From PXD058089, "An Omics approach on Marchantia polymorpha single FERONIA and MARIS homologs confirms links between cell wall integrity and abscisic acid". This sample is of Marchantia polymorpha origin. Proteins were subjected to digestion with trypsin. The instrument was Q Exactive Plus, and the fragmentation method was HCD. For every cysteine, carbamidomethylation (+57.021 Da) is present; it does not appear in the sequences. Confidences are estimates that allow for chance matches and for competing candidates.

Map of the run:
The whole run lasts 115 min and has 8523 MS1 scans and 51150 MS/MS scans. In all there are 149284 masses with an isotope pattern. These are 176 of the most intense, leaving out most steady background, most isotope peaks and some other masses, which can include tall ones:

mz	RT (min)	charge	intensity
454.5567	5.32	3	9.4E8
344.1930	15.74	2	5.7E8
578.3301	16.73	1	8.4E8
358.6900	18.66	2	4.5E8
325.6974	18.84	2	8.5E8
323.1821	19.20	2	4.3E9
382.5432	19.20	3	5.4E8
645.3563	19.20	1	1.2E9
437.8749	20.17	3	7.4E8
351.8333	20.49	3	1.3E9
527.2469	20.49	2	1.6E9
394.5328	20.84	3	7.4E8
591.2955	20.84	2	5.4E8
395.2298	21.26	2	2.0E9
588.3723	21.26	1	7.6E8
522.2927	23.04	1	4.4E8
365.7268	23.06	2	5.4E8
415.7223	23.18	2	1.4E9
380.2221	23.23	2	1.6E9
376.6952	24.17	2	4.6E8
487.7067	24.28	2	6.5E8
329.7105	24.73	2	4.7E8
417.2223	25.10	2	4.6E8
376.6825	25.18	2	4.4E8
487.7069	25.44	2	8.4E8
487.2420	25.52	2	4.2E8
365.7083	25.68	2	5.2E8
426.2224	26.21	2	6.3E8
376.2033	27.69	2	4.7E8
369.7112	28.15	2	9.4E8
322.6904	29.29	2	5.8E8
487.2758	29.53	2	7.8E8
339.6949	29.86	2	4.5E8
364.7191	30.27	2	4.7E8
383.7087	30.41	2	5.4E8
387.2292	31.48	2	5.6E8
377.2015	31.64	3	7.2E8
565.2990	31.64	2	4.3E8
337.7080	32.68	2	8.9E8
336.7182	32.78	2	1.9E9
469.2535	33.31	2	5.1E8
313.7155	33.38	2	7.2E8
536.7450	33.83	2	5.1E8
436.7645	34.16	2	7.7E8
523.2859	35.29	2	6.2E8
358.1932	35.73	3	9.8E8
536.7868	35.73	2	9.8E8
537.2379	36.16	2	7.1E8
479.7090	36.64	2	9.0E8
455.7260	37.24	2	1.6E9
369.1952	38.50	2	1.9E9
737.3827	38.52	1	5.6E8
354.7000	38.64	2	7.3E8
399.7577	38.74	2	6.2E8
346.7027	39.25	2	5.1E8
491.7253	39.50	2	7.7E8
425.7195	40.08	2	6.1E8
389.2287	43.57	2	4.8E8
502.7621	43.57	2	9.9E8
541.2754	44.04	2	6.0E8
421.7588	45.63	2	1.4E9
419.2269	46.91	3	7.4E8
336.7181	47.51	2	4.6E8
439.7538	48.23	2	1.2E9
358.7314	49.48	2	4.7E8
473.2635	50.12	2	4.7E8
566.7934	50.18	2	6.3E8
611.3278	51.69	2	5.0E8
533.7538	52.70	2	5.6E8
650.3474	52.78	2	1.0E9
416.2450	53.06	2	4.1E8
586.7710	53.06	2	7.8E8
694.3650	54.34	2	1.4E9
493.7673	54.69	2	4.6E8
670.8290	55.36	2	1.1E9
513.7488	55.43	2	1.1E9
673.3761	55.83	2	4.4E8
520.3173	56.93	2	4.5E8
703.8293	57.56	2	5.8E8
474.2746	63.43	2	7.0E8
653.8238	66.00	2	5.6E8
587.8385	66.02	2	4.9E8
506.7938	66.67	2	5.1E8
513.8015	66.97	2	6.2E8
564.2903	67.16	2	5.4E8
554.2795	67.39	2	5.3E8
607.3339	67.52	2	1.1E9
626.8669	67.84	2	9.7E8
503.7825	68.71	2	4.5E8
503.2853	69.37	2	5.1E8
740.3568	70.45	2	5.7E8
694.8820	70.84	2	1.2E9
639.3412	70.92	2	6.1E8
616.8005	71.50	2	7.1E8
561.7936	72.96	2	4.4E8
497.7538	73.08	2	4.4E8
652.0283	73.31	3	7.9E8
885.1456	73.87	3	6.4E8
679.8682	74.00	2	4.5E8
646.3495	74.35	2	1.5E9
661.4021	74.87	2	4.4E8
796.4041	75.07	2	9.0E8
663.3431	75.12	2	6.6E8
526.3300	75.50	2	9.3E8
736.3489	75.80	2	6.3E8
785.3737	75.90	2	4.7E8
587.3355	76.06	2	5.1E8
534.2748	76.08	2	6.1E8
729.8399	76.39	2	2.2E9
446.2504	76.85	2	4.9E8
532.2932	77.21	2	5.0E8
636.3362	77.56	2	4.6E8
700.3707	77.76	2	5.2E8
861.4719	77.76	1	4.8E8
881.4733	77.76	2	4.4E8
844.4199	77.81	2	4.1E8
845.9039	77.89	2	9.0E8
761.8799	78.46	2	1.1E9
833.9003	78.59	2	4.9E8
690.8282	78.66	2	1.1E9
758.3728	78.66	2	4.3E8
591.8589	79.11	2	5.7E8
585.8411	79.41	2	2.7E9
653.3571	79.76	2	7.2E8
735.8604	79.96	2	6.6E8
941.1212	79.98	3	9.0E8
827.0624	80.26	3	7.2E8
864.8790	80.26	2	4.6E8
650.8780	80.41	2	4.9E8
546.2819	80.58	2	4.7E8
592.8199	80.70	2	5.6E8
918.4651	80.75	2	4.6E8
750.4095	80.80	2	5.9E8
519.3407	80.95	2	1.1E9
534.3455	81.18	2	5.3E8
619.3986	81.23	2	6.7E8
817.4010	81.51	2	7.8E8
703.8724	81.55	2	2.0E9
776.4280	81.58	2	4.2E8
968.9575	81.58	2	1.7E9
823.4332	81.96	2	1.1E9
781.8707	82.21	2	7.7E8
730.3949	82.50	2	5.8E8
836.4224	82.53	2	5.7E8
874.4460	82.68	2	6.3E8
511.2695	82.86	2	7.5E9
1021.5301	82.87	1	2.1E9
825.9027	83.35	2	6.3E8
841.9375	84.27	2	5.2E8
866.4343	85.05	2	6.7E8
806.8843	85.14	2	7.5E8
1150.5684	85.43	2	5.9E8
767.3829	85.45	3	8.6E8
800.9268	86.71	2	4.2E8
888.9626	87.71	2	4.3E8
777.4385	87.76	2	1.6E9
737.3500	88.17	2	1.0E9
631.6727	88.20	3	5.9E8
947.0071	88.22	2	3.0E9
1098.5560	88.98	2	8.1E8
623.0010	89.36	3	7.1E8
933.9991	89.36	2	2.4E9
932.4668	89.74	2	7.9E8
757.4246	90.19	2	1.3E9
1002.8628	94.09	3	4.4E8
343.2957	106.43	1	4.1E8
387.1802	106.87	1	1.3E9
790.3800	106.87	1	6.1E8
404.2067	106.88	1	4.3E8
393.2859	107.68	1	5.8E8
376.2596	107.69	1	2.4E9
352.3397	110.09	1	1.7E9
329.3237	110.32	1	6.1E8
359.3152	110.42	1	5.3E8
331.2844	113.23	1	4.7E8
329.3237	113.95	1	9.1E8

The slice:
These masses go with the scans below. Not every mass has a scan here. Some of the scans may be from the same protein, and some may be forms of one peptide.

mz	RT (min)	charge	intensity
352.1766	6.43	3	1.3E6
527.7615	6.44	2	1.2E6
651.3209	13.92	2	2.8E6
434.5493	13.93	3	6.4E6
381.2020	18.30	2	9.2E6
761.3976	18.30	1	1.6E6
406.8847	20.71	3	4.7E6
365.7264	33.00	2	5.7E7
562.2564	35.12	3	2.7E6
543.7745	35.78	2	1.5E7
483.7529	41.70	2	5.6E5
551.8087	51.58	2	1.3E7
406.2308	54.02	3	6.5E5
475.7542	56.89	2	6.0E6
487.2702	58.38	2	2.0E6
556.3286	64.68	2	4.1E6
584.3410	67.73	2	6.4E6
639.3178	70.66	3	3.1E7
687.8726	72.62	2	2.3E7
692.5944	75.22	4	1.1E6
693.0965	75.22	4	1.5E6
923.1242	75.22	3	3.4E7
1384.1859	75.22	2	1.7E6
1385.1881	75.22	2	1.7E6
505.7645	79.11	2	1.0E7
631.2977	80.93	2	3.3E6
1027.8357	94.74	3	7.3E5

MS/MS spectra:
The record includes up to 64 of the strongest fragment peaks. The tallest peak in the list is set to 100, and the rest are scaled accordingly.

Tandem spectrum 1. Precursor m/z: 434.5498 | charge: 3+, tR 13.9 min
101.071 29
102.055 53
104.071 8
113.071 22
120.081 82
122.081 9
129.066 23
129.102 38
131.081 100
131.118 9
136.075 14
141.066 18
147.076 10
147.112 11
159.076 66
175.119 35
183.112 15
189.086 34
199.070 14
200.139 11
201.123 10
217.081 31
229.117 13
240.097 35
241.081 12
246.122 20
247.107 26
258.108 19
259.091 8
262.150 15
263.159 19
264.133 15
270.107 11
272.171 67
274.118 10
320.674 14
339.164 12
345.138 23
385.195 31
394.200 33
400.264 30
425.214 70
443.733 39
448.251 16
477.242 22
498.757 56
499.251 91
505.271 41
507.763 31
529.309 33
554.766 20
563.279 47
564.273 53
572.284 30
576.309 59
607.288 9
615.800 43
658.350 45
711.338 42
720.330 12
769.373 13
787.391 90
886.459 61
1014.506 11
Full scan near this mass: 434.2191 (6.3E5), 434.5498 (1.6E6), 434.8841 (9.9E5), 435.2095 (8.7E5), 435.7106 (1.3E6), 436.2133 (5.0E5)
What each peak is: 175.119 y1 | 272.171 y2 | 400.264 y3 | 529.309 y4 | 658.350 y5 | 787.391 y6 | 394.200 y6 2+ | 886.459 y7 | 443.733 y7 2+ | 507.763 y8 2+ | 572.284 y9 2+ | 615.800 y10 2+ | 159.076 b2 | 320.674 y5-H2O 2+ | 385.195 y6-H2O 2+ | 498.757 y8-H2O 2+ | 499.251 y8-NH3 2+ | 563.279 y9-H2O 2+ | 607.288 y10-NH3 2+ | 141.066 b2-H2O | 270.107 b3-H2O | 131.081 a2 | 189.086 internal SE-CO | 199.070 internal SE-H2O | 201.123 internal VE-CO | 217.081 internal SE | 229.117 internal VE | 240.097 internal EQ-H2O | 241.081 internal EE-H2O | 258.108 internal EQ | 259.091 internal EE | 345.138 internal SEQ | 101.071 imm. Q | 102.055 imm. E
Putative IDs:
1) ASEQVEEEKPR - 99%

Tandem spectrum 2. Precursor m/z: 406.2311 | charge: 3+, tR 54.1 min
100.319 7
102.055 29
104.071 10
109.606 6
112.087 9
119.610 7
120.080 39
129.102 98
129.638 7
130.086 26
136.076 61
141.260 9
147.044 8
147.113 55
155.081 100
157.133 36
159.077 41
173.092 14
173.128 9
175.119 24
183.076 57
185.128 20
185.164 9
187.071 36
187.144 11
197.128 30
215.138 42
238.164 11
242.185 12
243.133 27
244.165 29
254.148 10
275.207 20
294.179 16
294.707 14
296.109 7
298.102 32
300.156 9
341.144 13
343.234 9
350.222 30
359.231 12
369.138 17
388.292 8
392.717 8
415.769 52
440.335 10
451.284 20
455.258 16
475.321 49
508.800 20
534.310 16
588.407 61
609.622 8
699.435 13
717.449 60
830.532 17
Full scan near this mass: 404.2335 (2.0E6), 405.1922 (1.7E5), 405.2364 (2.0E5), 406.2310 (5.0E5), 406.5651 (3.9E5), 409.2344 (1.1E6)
What each peak is: 147.113 y1 | 275.207 y2 | 388.292 y3 | 475.321 y4 | 238.164 y4 2+ | 588.407 y5 | 294.707 y5 2+ | 717.449 y6 | 359.231 y6 2+ | 830.532 y7 | 415.769 y7 2+ | 451.284 y8 2+ | 508.800 y9 2+ | 129.102 y1-H2O | 130.086 y1-NH3 | 699.435 y6-H2O | 350.222 y6-H2O 2+ | 183.076 b2-H2O | 298.102 b3-H2O | 369.138 b4-H2O | 102.055 a1 | 173.092 a2 | 157.133 internal AL-CO | 159.077 internal AD-CO | 185.128 internal AL | 187.071 internal AD | 215.138 internal LE-CO | 242.185 internal LK | 243.133 internal LE | 300.156 internal DAL
Putative IDs:
1) EADALELSLKK - 99%

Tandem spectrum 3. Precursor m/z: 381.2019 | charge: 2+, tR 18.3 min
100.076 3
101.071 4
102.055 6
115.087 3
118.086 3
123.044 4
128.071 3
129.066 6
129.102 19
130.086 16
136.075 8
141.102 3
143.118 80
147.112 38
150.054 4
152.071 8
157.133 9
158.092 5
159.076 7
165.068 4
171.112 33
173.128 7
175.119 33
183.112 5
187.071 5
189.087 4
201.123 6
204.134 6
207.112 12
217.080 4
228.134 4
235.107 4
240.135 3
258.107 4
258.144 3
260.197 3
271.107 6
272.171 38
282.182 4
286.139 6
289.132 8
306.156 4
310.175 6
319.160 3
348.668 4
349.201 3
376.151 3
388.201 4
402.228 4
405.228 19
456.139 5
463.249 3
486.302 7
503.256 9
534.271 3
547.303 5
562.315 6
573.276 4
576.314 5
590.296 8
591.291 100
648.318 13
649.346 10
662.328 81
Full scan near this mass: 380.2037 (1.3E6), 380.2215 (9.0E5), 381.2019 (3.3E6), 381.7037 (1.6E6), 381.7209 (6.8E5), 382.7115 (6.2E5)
What each peak is: 175.119 y1 | 306.156 y2 | 405.228 y3 | 534.271 y4 | 591.291 y5 | 662.328 y6 | 171.112 b2 | 228.134 b3 | 158.092 y1-NH3 | 289.132 y2-NH3 | 388.201 y3-NH3 | 573.276 y5-H2O | 143.118 a2 | 101.071 internal AG-CO | 129.066 internal AG | 159.076 internal GE-CO | 187.071 internal GE | 258.107 internal AGE | 286.139 internal GEV | 102.055 imm. E
Putative IDs:
1) VAGEVMR - 99%

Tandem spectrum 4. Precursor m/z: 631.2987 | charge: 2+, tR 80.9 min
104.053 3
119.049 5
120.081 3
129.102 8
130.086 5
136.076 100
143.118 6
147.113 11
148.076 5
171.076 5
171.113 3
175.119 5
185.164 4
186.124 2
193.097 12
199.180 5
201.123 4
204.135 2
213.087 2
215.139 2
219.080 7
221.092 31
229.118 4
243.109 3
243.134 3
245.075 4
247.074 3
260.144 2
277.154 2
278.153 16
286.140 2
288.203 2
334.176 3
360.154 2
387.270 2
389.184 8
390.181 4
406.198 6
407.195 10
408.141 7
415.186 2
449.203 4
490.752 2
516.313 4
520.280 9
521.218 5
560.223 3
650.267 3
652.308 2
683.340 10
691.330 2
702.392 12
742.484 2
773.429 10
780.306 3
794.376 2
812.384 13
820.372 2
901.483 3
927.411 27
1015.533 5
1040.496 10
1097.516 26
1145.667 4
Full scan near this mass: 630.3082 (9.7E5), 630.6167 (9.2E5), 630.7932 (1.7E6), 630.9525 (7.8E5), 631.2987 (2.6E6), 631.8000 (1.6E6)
What each peak is: 175.119 y1 | 288.203 y2 | 387.270 y3 | 516.313 y4 | 702.392 y5 | 773.429 y6 | 901.483 y7 | 1015.533 y8 | 247.074 b2 | 219.080 a2 | 104.053 imm. M
Putative IDs:
1) DMNQAWEVLR - 90%
Likely also present: YGLDEYLEMK (2+, m/z 630.79): 147.113 y1 | 221.092 b2 | 278.153 y2 | 334.176 b3 | 407.195 y3 | 449.203 b4 | 520.280 y4 | 683.340 y5 | 812.384 y6 | 927.411 y7 | 1040.496 y8 | 1097.516 y9

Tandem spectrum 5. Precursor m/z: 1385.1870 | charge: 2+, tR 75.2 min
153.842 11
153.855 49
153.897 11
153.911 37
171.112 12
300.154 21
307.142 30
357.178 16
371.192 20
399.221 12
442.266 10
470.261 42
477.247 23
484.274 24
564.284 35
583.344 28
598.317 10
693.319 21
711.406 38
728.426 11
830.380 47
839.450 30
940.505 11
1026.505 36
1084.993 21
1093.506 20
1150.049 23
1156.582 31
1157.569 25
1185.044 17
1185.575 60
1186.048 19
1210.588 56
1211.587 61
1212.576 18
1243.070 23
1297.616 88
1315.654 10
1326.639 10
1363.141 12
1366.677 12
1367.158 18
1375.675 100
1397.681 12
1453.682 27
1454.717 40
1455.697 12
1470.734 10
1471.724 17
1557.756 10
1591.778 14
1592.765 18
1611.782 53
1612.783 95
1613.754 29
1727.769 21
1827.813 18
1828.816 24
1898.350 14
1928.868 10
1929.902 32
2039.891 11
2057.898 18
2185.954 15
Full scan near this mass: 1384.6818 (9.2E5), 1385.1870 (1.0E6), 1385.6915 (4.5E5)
What each peak is: 307.142 y2 | 477.247 y4 | 564.284 y5 | 693.319 y6 | 830.380 y7 | 1026.505 y9 | 1210.588 y11 | 1297.616 y12 | 1453.682 y14 | 1611.782 y16 | 1928.868 y19 | 171.112 b2 | 399.221 b4 | 470.261 b5 | 583.344 b6 | 711.406 b7 | 839.450 b8 | 940.505 b9 | 1156.582 b11 | 1470.734 b15 | 1557.756 b16 | 442.266 a5 | 1375.675 p-NH3 2+ | 300.154 internal ALD | 371.192 internal ALDA | 1211.587 y11 13C | 1471.724 b15 13C | 1612.783 y16 13C
Putative IDs:
1) VALDALQQTTDGTGVSPSPVHESGLCK as its M+2 isotope - 95%

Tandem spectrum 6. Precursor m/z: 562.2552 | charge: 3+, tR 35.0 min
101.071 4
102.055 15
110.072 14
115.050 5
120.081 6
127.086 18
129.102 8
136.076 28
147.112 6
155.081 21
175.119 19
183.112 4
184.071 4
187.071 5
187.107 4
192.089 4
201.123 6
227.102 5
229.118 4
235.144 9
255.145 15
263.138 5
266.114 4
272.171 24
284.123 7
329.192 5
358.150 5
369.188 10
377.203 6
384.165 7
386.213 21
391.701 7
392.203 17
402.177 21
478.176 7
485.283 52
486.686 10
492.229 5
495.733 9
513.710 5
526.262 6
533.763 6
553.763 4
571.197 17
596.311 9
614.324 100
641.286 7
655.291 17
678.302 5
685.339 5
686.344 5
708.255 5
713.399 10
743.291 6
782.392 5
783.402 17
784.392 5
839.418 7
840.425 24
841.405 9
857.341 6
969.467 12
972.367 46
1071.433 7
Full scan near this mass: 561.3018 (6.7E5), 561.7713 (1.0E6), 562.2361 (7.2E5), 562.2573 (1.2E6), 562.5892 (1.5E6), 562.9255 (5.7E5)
What each peak is: 175.119 y1 | 272.171 y2 | 386.213 y3 | 485.283 y4 | 614.324 y5 | 713.399 y6 | 402.177 b3 | 743.291 b6 | 857.341 b7 | 972.367 b8 | 486.686 b8 2+ | 1071.433 b9 | 255.145 y2-NH3 | 369.188 y3-NH3 | 596.311 y5-H2O | 384.165 b3-H2O | 478.176 b8-NH3 2+ | 201.123 internal VE-CO | 227.102 internal PE | 229.118 internal VE | 571.197 internal PEDND | 102.055 imm. E | 110.072 imm. H | 136.076 imm. Y
Putative IDs:
1) YTHPEDNDVEVNPR - 99%

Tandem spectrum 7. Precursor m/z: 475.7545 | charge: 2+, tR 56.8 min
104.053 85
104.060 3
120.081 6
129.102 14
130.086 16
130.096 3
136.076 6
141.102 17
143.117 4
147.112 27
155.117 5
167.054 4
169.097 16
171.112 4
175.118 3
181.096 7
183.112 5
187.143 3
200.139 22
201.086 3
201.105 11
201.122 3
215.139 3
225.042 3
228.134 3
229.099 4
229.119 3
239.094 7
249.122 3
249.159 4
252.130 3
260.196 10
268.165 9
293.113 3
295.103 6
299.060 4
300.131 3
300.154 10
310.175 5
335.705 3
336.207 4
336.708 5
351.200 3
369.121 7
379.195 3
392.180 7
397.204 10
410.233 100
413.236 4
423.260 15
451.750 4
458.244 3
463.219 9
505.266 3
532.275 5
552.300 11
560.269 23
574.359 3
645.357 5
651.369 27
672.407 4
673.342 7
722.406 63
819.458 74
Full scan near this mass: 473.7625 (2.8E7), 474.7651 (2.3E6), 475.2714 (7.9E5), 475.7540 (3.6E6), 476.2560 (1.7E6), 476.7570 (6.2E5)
What each peak is: 147.112 y1 | 260.196 y2 | 423.260 y3 | 552.300 y4 | 651.369 y5 | 722.406 y6 | 819.458 y7 | 410.233 y7 2+ | 229.099 b2 | 129.102 y1-H2O | 130.086 y1-NH3 | 201.105 a2 | 141.102 internal PA-CO | 143.117 internal AV-CO | 169.097 internal PA | 171.112 internal AV | 201.122 internal VE-CO | 229.119 internal VE | 268.165 internal PAV | 293.113 internal EY | 300.154 internal AVE | 392.180 internal VEY | 397.204 internal PAVE | 463.219 internal AVEY | 505.266 internal VEYI | 560.269 internal PAVEY | 104.053 imm. M | 136.076 imm. Y
Putative IDs:
1) MPAVEYIK - 99%

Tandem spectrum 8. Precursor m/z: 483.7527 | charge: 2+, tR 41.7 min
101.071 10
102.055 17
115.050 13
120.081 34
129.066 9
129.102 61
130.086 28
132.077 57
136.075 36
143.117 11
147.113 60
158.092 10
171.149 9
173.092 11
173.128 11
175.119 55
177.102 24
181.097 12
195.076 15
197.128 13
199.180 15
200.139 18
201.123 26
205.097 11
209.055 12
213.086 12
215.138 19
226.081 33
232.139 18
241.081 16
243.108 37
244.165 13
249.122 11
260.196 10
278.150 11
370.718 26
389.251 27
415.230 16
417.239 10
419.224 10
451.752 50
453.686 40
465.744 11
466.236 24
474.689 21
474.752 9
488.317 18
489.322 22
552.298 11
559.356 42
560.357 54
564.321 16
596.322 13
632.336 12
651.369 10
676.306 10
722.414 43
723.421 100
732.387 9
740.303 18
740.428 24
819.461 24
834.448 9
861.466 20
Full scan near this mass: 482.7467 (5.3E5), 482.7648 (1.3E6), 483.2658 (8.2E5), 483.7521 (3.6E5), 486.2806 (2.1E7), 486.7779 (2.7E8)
Against scan 7, this peptide measures about 16.00 Da heavier. The peaks in common include that scan's y1, y2, y4, y5, y6 and y7.
What each peak is: 147.113 y1 | 260.196 y2 | 552.298 y4 | 651.369 y5 | 722.414 y6 | 819.461 y7 | 129.102 y1-H2O | 130.086 y1-NH3 | 181.097 b2-CH4SO | 451.752 p-CH4SO 2+ | 102.055 imm. E | 136.075 imm. Y
Putative IDs:
1) M[Oxidation]PAVEYIK - 99%

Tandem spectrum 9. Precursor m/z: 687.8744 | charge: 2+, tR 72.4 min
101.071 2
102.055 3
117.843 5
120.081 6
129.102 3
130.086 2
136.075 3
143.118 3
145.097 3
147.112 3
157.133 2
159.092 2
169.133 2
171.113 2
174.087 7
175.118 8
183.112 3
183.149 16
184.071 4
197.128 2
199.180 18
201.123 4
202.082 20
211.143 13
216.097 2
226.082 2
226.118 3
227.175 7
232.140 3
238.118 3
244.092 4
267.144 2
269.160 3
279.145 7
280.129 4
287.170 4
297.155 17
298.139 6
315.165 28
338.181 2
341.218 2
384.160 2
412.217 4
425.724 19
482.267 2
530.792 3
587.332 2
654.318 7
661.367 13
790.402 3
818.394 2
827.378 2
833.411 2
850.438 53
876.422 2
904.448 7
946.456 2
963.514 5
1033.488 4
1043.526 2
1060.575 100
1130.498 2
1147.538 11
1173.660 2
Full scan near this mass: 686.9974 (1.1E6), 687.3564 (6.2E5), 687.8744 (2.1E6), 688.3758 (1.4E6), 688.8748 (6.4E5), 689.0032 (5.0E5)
What each peak is: 175.118 y1 | 654.318 y5 | 850.438 y7 | 425.724 y7 2+ | 963.514 y8 | 482.267 y8 2+ | 1060.575 y9 | 530.792 y9 2+ | 1173.660 y10 | 587.332 y10 2+ | 202.082 b2 | 315.165 b3 | 412.217 b4 | 833.411 y7-NH3 | 184.071 b2-H2O | 297.155 b3-H2O | 298.139 b3-NH3 | 174.087 a2 | 287.170 a3 | 169.133 internal PV-CO | 183.112 internal SL-H2O | 183.149 internal LP-CO | 197.128 internal PV | 201.123 internal SL | 211.143 internal LP | 216.097 internal QS | 101.071 imm. Q | 136.075 imm. Y
Putative IDs:
1) NSLPLPVYQSTR - 99%

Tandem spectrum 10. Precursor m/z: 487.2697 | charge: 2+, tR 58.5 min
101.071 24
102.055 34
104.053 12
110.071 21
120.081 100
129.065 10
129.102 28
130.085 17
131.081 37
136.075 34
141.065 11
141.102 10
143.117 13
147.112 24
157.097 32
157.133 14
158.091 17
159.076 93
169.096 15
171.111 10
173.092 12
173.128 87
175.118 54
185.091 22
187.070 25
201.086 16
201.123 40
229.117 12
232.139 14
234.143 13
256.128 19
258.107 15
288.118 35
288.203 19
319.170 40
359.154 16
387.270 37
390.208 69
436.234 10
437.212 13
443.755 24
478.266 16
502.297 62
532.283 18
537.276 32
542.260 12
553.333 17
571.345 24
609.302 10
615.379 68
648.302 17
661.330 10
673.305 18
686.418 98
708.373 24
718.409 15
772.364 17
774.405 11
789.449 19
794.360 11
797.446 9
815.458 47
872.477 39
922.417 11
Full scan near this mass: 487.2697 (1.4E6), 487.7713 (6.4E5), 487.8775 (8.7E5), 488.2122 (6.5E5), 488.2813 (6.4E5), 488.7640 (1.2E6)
What each peak is: 175.118 y1 | 288.203 y2 | 387.270 y3 | 502.297 y4 | 615.379 y5 | 686.418 y6 | 815.458 y7 | 872.477 y8 | 159.076 b2 | 288.118 b3 | 359.154 b4 | 158.091 y1-NH3 | 797.446 y7-H2O | 141.065 b2-H2O | 131.081 a2 | 478.266 p-H2O 2+ | 258.107 internal GEA | 102.055 imm. E
Putative IDs:
1) TGEALDVLR - 99%

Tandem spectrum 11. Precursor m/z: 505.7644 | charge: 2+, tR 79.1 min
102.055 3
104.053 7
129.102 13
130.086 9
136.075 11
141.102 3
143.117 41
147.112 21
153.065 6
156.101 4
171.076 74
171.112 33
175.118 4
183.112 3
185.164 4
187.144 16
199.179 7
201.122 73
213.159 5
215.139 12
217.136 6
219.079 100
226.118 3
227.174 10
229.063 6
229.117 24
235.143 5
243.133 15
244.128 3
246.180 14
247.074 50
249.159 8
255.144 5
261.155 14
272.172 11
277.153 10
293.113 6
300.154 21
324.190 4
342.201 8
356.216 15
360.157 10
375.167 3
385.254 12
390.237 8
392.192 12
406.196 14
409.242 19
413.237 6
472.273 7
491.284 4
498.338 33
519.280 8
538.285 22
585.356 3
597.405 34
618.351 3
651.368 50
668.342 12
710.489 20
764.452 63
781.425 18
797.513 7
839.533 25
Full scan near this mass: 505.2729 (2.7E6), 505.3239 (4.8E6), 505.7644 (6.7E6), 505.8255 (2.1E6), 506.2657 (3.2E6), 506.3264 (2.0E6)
What each peak is: 147.112 y1 | 246.180 y2 | 409.242 y3 | 538.285 y4 | 651.368 y5 | 764.452 y6 | 247.074 b2 | 360.157 b3 | 129.102 y1-H2O | 130.086 y1-NH3 | 229.063 b2-H2O | 219.079 a2 | 356.216 internal LLE | 406.196 internal LEY | 519.280 internal LLEY | 102.055 imm. E | 104.053 imm. M | 136.075 imm. Y
Putative IDs:
1) DMLLEYVK - 99%
Likely also present: AVELVIIPR (2+, m/z 505.32): 171.112 b2 | 175.118 y1 | 272.172 y2 | 300.154 b3 | 385.254 y3 | 413.237 b4 | 498.338 y4 | 597.405 y5 | 710.489 y6 | 839.533 y7

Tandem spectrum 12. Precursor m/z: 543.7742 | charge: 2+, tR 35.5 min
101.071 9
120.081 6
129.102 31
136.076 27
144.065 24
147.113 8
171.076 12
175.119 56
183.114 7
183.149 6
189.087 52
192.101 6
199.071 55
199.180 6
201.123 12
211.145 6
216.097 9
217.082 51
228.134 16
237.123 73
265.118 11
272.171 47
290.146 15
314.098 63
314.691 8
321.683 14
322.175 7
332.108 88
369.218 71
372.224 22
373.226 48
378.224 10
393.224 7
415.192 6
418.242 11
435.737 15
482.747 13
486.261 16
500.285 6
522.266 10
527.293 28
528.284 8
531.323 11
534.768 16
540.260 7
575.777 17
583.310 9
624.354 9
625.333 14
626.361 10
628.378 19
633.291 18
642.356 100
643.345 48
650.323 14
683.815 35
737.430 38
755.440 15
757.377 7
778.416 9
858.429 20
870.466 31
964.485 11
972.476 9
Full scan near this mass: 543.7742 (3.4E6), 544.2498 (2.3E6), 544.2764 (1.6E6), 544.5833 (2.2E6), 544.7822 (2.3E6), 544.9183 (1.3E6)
What each peak is: -
Putative IDs: not identified

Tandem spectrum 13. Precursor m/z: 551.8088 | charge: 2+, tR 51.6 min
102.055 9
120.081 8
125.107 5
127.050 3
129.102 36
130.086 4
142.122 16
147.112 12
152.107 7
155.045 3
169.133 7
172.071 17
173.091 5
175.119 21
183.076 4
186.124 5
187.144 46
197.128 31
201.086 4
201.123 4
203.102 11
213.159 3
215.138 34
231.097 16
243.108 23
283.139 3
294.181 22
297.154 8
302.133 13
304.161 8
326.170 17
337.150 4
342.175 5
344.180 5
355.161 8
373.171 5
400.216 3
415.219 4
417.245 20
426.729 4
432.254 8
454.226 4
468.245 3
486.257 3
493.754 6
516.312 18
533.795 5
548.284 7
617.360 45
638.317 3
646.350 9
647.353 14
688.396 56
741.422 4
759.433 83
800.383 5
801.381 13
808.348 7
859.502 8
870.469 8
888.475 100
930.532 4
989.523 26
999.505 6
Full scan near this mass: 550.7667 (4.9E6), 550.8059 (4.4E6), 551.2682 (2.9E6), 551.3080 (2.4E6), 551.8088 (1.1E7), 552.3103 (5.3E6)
What each peak is: 175.119 y1 | 304.161 y2 | 417.245 y3 | 516.312 y4 | 617.360 y5 | 688.396 y6 | 759.433 y7 | 888.475 y8 | 989.523 y9 | 215.138 b2 | 344.180 b3 | 415.219 b4 | 486.257 b5 | 400.216 y3-NH3 | 741.422 y7-H2O | 870.469 y8-H2O | 197.128 b2-H2O | 326.170 b3-H2O | 468.245 b5-H2O | 187.144 a2 | 173.091 internal AT | 183.076 internal EA-H2O | 201.086 internal EA | 201.123 internal TV | 203.102 internal TE-CO | 213.159 internal VL | 231.097 internal TE | 302.133 internal TEA | 373.171 internal TEAA | 102.055 imm. E
Putative IDs:
1) LTEAATVLER - 99%

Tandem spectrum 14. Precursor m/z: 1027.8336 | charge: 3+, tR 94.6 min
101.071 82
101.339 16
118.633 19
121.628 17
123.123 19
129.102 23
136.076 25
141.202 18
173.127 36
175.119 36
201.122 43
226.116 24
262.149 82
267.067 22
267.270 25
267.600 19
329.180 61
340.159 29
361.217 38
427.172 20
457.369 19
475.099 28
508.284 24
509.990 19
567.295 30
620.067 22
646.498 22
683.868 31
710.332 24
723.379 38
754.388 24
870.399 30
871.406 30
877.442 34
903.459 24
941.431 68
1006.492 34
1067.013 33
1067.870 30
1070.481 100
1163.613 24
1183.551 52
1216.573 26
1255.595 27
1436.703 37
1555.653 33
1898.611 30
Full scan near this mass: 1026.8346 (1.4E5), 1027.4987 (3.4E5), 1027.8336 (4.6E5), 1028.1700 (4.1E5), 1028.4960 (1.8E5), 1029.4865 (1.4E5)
What each peak is: 175.119 y1 | 262.149 y2 | 361.217 y3 | 508.284 y4 | 723.379 y6 | 1070.481 y9 | 201.122 b2 | 329.180 b3 | 877.442 y8-CH4SO | 1006.492 y9-CH4SO | 173.127 a2 | 340.159 internal PQN | 101.071 imm. Q
Putative IDs:
1) SLQPQNLQELTTTAGEDALEAM[Oxidation]NTFVSR as its M+1 isotope - 85%
2) something else - 15%

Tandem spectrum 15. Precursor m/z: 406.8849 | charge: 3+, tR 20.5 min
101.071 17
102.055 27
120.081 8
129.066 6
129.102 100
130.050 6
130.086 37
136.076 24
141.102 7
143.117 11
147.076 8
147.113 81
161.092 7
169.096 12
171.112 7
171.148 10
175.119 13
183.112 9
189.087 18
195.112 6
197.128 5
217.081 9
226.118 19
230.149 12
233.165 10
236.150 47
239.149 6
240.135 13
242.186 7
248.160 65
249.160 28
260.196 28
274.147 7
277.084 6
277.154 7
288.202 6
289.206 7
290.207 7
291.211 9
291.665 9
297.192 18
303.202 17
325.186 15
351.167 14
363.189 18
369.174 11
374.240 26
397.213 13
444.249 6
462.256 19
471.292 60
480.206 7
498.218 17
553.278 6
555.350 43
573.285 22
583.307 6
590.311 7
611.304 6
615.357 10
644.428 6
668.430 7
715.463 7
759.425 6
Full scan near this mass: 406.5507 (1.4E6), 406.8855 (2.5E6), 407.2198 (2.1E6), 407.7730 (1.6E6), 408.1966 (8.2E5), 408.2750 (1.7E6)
What each peak is: 147.113 y1 | 303.202 y3 | 374.240 y4 | 471.292 y5 | 236.150 y5 2+ | 553.278 y10 2+ | 242.186 b2 | 195.112 b3 2+ | 129.102 y1-H2O | 130.086 y1-NH3 | 583.307 b5-CH4SO | 226.118 internal PAG | 325.186 internal PAGV | 102.055 imm. E
Putative IDs:
1) LKM[Oxidation]EETPAGVK - 98%

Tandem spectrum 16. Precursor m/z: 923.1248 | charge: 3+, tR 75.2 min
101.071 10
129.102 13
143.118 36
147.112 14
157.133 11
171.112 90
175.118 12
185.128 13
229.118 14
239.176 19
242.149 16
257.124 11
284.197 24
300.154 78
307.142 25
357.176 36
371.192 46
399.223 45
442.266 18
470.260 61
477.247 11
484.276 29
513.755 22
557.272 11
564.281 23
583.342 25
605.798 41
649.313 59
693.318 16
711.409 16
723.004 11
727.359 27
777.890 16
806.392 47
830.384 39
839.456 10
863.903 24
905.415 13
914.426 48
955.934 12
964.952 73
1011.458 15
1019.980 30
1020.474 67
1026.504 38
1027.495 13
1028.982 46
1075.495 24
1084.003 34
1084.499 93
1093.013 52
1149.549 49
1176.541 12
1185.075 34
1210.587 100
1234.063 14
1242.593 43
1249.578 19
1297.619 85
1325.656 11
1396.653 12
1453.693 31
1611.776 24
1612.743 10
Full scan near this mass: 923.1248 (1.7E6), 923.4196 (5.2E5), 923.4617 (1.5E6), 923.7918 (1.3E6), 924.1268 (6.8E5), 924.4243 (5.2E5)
What each peak is: 147.112 y1 | 307.142 y2 | 477.247 y4 | 564.281 y5 | 693.318 y6 | 830.384 y7 | 1026.504 y9 | 513.755 y9 2+ | 557.272 y10 2+ | 1210.587 y11 | 605.798 y11 2+ | 1297.619 y12 | 649.313 y12 2+ | 1453.693 y14 | 727.359 y14 2+ | 777.890 y15 2+ | 1611.776 y16 | 806.392 y16 2+ | 863.903 y17 2+ | 914.426 y18 2+ | 964.952 y19 2+ | 1028.982 y20 2+ | 1093.013 y21 2+ | 1149.549 y22 2+ | 1185.075 y23 2+ | 1242.593 y24 2+ | 171.112 b2 | 284.197 b3 | 399.223 b4 | 470.260 b5 | 583.342 b6 | 711.409 b7 | 839.456 b8 | 129.102 y1-H2O | 905.415 y18-H2O 2+ | 955.934 y19-H2O 2+ | 1019.980 y20-H2O 2+ | 1020.474 y20-NH3 2+ | 1084.003 y21-H2O 2+ | 1084.499 y21-NH3 2+ | 1234.063 y24-NH3 2+ | 1325.656 y26-H2O 2+ | 143.118 a2 | 442.266 a5 | 157.133 internal AL-CO | 185.128 internal AL | 229.118 internal LD | 242.149 internal LQ | 257.124 internal QQ | 300.154 internal ALD | 371.192 internal ALDA | 101.071 imm. Q
Putative IDs:
1) VALDALQQTTDGTGVSPSPVHESGLCK - 99%

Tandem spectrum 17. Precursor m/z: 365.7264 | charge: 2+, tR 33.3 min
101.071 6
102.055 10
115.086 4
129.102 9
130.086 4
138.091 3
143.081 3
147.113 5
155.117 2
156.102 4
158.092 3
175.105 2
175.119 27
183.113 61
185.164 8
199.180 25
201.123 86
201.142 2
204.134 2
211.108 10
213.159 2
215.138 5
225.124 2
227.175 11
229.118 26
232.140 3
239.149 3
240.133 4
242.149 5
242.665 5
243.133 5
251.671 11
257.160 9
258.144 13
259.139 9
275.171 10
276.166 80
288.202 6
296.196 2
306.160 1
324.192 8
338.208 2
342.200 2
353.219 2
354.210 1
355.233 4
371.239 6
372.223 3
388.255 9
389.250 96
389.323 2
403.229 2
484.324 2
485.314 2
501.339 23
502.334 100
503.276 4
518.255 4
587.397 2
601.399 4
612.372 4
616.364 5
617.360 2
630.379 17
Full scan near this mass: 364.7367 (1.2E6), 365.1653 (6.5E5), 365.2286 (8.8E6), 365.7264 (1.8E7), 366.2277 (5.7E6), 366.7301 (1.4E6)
What each peak is: 147.113 y1 | 204.134 y2 | 389.250 y4 | 502.334 y5 | 251.671 y5 2+ | 617.360 y6 | 229.118 b2 | 342.200 b3 | 129.102 y1-H2O | 130.086 y1-NH3 | 371.239 y4-H2O | 372.223 y4-NH3 | 211.108 b2-H2O | 324.192 b3-H2O | 201.123 a2
Putative IDs:
1) LDLGKGK - 65%
2) something else - 35%

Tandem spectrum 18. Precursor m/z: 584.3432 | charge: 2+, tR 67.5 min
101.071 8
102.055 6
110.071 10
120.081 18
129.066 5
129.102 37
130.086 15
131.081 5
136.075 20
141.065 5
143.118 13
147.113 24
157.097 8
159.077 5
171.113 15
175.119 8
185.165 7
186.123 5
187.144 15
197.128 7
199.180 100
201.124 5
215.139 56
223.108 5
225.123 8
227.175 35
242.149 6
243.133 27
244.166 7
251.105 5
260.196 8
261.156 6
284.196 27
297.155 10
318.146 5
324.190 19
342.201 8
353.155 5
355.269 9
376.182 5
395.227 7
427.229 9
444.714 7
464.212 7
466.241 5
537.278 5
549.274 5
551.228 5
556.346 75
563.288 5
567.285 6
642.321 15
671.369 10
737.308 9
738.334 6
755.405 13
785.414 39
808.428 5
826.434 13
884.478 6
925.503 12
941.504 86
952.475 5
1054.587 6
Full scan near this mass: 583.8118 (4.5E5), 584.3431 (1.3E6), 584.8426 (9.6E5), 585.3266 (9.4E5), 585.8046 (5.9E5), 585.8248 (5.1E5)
What each peak is: 147.113 y1 | 260.196 y2 | 556.346 y5 | 671.369 y6 | 785.414 y7 | 884.478 y8 | 941.504 y9 | 1054.587 y10 | 227.175 b2 | 284.196 b3 | 129.102 y1-H2O | 130.086 y1-NH3 | 199.180 a2 | 143.118 internal LG-CO | 157.097 internal GV | 171.113 internal LG | 242.149 internal QL | 297.155 internal PAQ | 101.071 imm. Q
Putative IDs:
1) LLGVNDPAQLK - 99%

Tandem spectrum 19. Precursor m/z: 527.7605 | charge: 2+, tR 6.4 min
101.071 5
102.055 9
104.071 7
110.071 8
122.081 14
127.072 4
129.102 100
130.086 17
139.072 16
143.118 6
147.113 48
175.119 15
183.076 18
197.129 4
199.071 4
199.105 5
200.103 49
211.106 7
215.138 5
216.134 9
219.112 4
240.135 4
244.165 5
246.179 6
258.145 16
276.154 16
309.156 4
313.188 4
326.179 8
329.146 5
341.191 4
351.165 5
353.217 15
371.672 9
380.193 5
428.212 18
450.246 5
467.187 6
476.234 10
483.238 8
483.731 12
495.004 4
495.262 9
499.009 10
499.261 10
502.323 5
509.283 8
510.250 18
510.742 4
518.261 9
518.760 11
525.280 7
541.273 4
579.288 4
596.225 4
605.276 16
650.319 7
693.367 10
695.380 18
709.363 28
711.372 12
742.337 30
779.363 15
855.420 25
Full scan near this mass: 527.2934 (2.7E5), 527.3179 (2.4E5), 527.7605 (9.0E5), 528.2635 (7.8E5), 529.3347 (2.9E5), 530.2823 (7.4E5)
What each peak is: 147.113 y1 | 276.154 y2 | 476.234 y4 | 605.276 y5 | 742.337 y6 | 371.672 y6 2+ | 855.420 y7 | 428.212 y7 2+ | 200.103 b2 | 313.188 b3 | 450.246 b4 | 579.288 b5 | 650.319 b6 | 779.363 b7 | 129.102 y1-H2O | 130.086 y1-NH3 | 258.145 y2-H2O | 483.238 y8-H2O 2+ | 483.731 y8-NH3 2+ | 183.076 b2-NH3 | 518.760 p-H2O 2+ | 380.193 internal LHE | 467.187 internal HEAE | 101.071 imm. Q | 102.055 imm. E | 110.071 imm. H
Putative IDs:
1) AQLHEAEEK - 99%

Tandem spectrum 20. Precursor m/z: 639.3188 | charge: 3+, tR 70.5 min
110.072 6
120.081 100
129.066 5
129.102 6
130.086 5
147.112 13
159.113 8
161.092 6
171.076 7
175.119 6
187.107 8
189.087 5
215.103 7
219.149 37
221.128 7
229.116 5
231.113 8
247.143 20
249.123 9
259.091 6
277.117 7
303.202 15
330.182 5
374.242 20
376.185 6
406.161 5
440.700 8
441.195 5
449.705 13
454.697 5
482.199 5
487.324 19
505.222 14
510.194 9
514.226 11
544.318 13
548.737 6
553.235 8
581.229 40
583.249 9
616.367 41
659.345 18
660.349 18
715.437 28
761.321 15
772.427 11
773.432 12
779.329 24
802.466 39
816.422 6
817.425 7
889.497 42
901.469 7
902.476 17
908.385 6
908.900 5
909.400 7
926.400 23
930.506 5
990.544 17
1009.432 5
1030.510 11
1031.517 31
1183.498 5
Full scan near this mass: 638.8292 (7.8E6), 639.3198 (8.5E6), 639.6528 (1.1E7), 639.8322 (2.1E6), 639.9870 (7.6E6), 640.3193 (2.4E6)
What each peak is: 147.112 y1 | 303.202 y3 | 374.242 y4 | 487.324 y5 | 616.367 y6 | 715.437 y7 | 802.466 y8 | 889.497 y9 | 990.544 y10 | 129.066 b2 | 510.194 b5 | 581.229 b6 | 779.329 b8 | 926.400 b9 | 514.226 b10 2+ | 129.102 y1-H2O | 130.086 y1-NH3 | 761.321 b8-H2O | 908.385 b9-H2O | 454.697 b9-H2O 2+ | 1009.432 b10-H2O | 505.222 b10-H2O 2+ | 548.737 b11-H2O 2+ | 1183.498 b12-H2O | 482.199 a5 | 553.235 a6 | 159.113 internal SV-CO | 161.092 internal TS-CO | 171.076 internal TS-H2O | 187.107 internal SV | 189.087 internal TS | 221.128 internal TF-CO | 229.116 internal VE | 231.113 internal TF-H2O | 249.123 internal TF | 110.072 imm. H | 120.081 imm. F
Putative IDs:
1) AGEDHAPTFTSSVEIAGVK - 99%

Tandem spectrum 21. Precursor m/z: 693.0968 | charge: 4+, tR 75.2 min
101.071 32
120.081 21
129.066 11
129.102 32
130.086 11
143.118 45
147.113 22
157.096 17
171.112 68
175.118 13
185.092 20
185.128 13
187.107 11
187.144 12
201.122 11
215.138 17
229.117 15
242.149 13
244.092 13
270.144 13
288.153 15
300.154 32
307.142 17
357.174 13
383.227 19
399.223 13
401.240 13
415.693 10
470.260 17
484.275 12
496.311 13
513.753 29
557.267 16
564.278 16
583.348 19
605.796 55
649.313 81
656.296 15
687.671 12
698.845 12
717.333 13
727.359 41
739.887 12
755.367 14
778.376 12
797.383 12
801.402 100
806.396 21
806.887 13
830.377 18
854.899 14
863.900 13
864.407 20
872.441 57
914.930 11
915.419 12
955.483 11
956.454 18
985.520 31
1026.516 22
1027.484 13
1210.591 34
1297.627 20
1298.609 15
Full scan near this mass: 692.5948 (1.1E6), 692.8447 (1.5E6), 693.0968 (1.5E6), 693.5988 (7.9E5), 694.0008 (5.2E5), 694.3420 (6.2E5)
What each peak is: 147.113 y1 | 307.142 y2 | 564.278 y5 | 830.377 y7 | 415.693 y7 2+ | 1026.516 y9 | 513.753 y9 2+ | 557.267 y10 2+ | 1210.591 y11 | 605.796 y11 2+ | 1297.627 y12 | 649.313 y12 2+ | 698.845 y13 2+ | 727.359 y14 2+ | 806.396 y16 2+ | 863.900 y17 2+ | 171.112 b2 | 399.223 b4 | 470.260 b5 | 583.348 b6 | 129.102 y1-H2O | 130.086 y1-NH3 | 797.383 y16-H2O 2+ | 854.899 y17-H2O 2+ | 143.118 a2 | 157.096 internal GV | 185.092 internal SP | 185.128 internal AL | 187.107 internal VS | 201.122 internal LD-CO | 229.117 internal LD | 242.149 internal LQ | 300.154 internal ALD | 101.071 imm. Q | 864.407 y17 2+ 13C
Putative IDs:
1) VALDALQQTTDGTGVSPSPVHESGLCK as its M+2 isotope - 99%

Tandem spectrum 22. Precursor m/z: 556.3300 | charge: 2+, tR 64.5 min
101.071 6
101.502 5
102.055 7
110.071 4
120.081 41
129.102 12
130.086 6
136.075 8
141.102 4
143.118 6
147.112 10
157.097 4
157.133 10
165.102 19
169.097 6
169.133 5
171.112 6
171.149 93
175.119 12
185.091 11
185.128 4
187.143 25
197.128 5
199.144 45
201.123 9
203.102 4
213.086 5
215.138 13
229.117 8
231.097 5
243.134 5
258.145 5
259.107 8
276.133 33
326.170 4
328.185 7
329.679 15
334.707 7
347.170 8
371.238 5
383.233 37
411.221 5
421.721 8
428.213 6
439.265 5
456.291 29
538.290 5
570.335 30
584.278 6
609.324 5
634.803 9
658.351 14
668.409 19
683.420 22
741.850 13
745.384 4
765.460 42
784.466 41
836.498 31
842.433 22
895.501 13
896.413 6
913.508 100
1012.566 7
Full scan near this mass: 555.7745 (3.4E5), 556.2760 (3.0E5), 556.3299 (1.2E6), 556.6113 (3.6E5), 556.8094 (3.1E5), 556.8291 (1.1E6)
What each peak is: 175.119 y1 | 456.291 y4 | 570.335 y5 | 683.420 y6 | 784.466 y7 | 913.508 y8 | 199.144 b2 | 328.185 b3 | 439.265 y4-NH3 | 895.501 y8-H2O | 411.221 b4-H2O | 171.149 a2 | 157.133 internal LA-CO | 185.128 internal LA | 187.143 internal TL-CO | 197.128 internal TL-H2O | 201.123 internal VE-CO | 203.102 internal ET-CO | 213.086 internal ET-H2O | 215.138 internal TL | 229.117 internal VE | 231.097 internal ET | 102.055 imm. E
Putative IDs:
1) VVETLNPLAR - 99%

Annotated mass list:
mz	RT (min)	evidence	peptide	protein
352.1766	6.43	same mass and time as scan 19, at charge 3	AQLHEAEEK	MICOS complex subunit MIC60 (A0A176VK28)
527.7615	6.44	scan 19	AQLHEAEEK	MICOS complex subunit MIC60 (A0A176VK28)
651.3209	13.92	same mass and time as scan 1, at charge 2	ASEQVEEEKPR	MICOS complex subunit MIC60 (A0A176VK28)
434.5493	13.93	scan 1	ASEQVEEEKPR	MICOS complex subunit MIC60 (A0A176VK28)
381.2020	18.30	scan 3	VAGEVMR	Uncharacterized protein (A0A176VZ45)
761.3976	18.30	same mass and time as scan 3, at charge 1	VAGEVMR	Uncharacterized protein (A0A176VZ45)
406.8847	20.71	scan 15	LKM[Oxidation]EETPAGVK	DRBM domain-containing protein (A0A176VI63)
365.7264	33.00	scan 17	LDLGKGK (uncertain)	Uncharacterized protein (A0A176WP10), if the peptide is right
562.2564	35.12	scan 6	YTHPEDNDVEVNPR	C3H1-type domain-containing protein (A0A176VET2)
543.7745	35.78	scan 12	unlabelled	-
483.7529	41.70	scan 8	M[Oxidation]PAVEYIK	Uncharacterized protein (A0A176VZ45)
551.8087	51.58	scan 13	LTEAATVLER	MICOS complex subunit MIC60 (A0A176VK28)
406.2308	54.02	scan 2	EADALELSLKK	Uncharacterized protein (A0A176WP10)
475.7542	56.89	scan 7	MPAVEYIK	Uncharacterized protein (A0A176VZ45)
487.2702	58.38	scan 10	TGEALDVLR	Uncharacterized protein (A0A176WP10)
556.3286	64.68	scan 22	VVETLNPLAR	Rieske domain-containing protein (A0AAF6BC78)
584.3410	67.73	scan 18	LLGVNDPAQLK	Uncharacterized protein (A0A176VZ45)
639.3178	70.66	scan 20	AGEDHAPTFTSSVEIAGVK	DRBM domain-containing protein (A0A176VI63)
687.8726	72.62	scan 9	NSLPLPVYQSTR	DRBM domain-containing protein (A0A176VI63)
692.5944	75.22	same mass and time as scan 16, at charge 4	VALDALQQTTDGTGVSPSPVHESGLCK	DRBM domain-containing protein (A0A176VI63)
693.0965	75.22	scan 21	VALDALQQTTDGTGVSPSPVHESGLCK as its M+2 isotope	DRBM domain-containing protein (A0A176VI63)
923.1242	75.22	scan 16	VALDALQQTTDGTGVSPSPVHESGLCK	DRBM domain-containing protein (A0A176VI63)
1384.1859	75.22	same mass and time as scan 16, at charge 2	VALDALQQTTDGTGVSPSPVHESGLCK	DRBM domain-containing protein (A0A176VI63)
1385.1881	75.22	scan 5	VALDALQQTTDGTGVSPSPVHESGLCK as its M+2 isotope	DRBM domain-containing protein (A0A176VI63)
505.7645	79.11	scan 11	DMLLEYVK	Uncharacterized protein (A0A176VZ45)
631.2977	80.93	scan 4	DMNQAWEVLR	Rieske domain-containing protein (A0AAF6BC78)
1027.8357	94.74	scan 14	SLQPQNLQELTTTAGEDALEAM[Oxidation]NTFVSR as its M+1 isotope	Uncharacterized protein (A0A176VZ45)

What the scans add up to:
- Scans 1, 13 and 19: 3 peptides of MICOS complex subunit MIC60 (AXG93_3818s1240, A0A176VK28). These scans cover residues 211-221, 461-469 and 688-697 of its 740 residues.
- Scans 2 and 10: 2 peptides of Uncharacterized protein (AXG93_1054s1180, A0A176WP10). These scans cover residues 331-341 and 1591-1599 of its 1612 residues. Scan 17 may belong here too.
- Scans 3, 7, 8, 11, 14 and 18: 5 peptides of Uncharacterized protein (AXG93_4601s1160, A0A176VZ45). These scans cover residues 230-237, 337-343, 353-360 and 392-430 of its 487 residues.
- Scans 4 and 22: 2 peptides of Rieske domain-containing protein (Mp_4g21140, A0AAF6BC78). These scans cover residues 137-146 and 170-179 of its 609 residues.
- Scans 5, 9, 15, 16, 20 and 21: 4 peptides of DRBM domain-containing protein (AXG93_3756s1210, A0A176VI63). These scans cover residues 109-135, 145-175 and 254-264 of its 353 residues.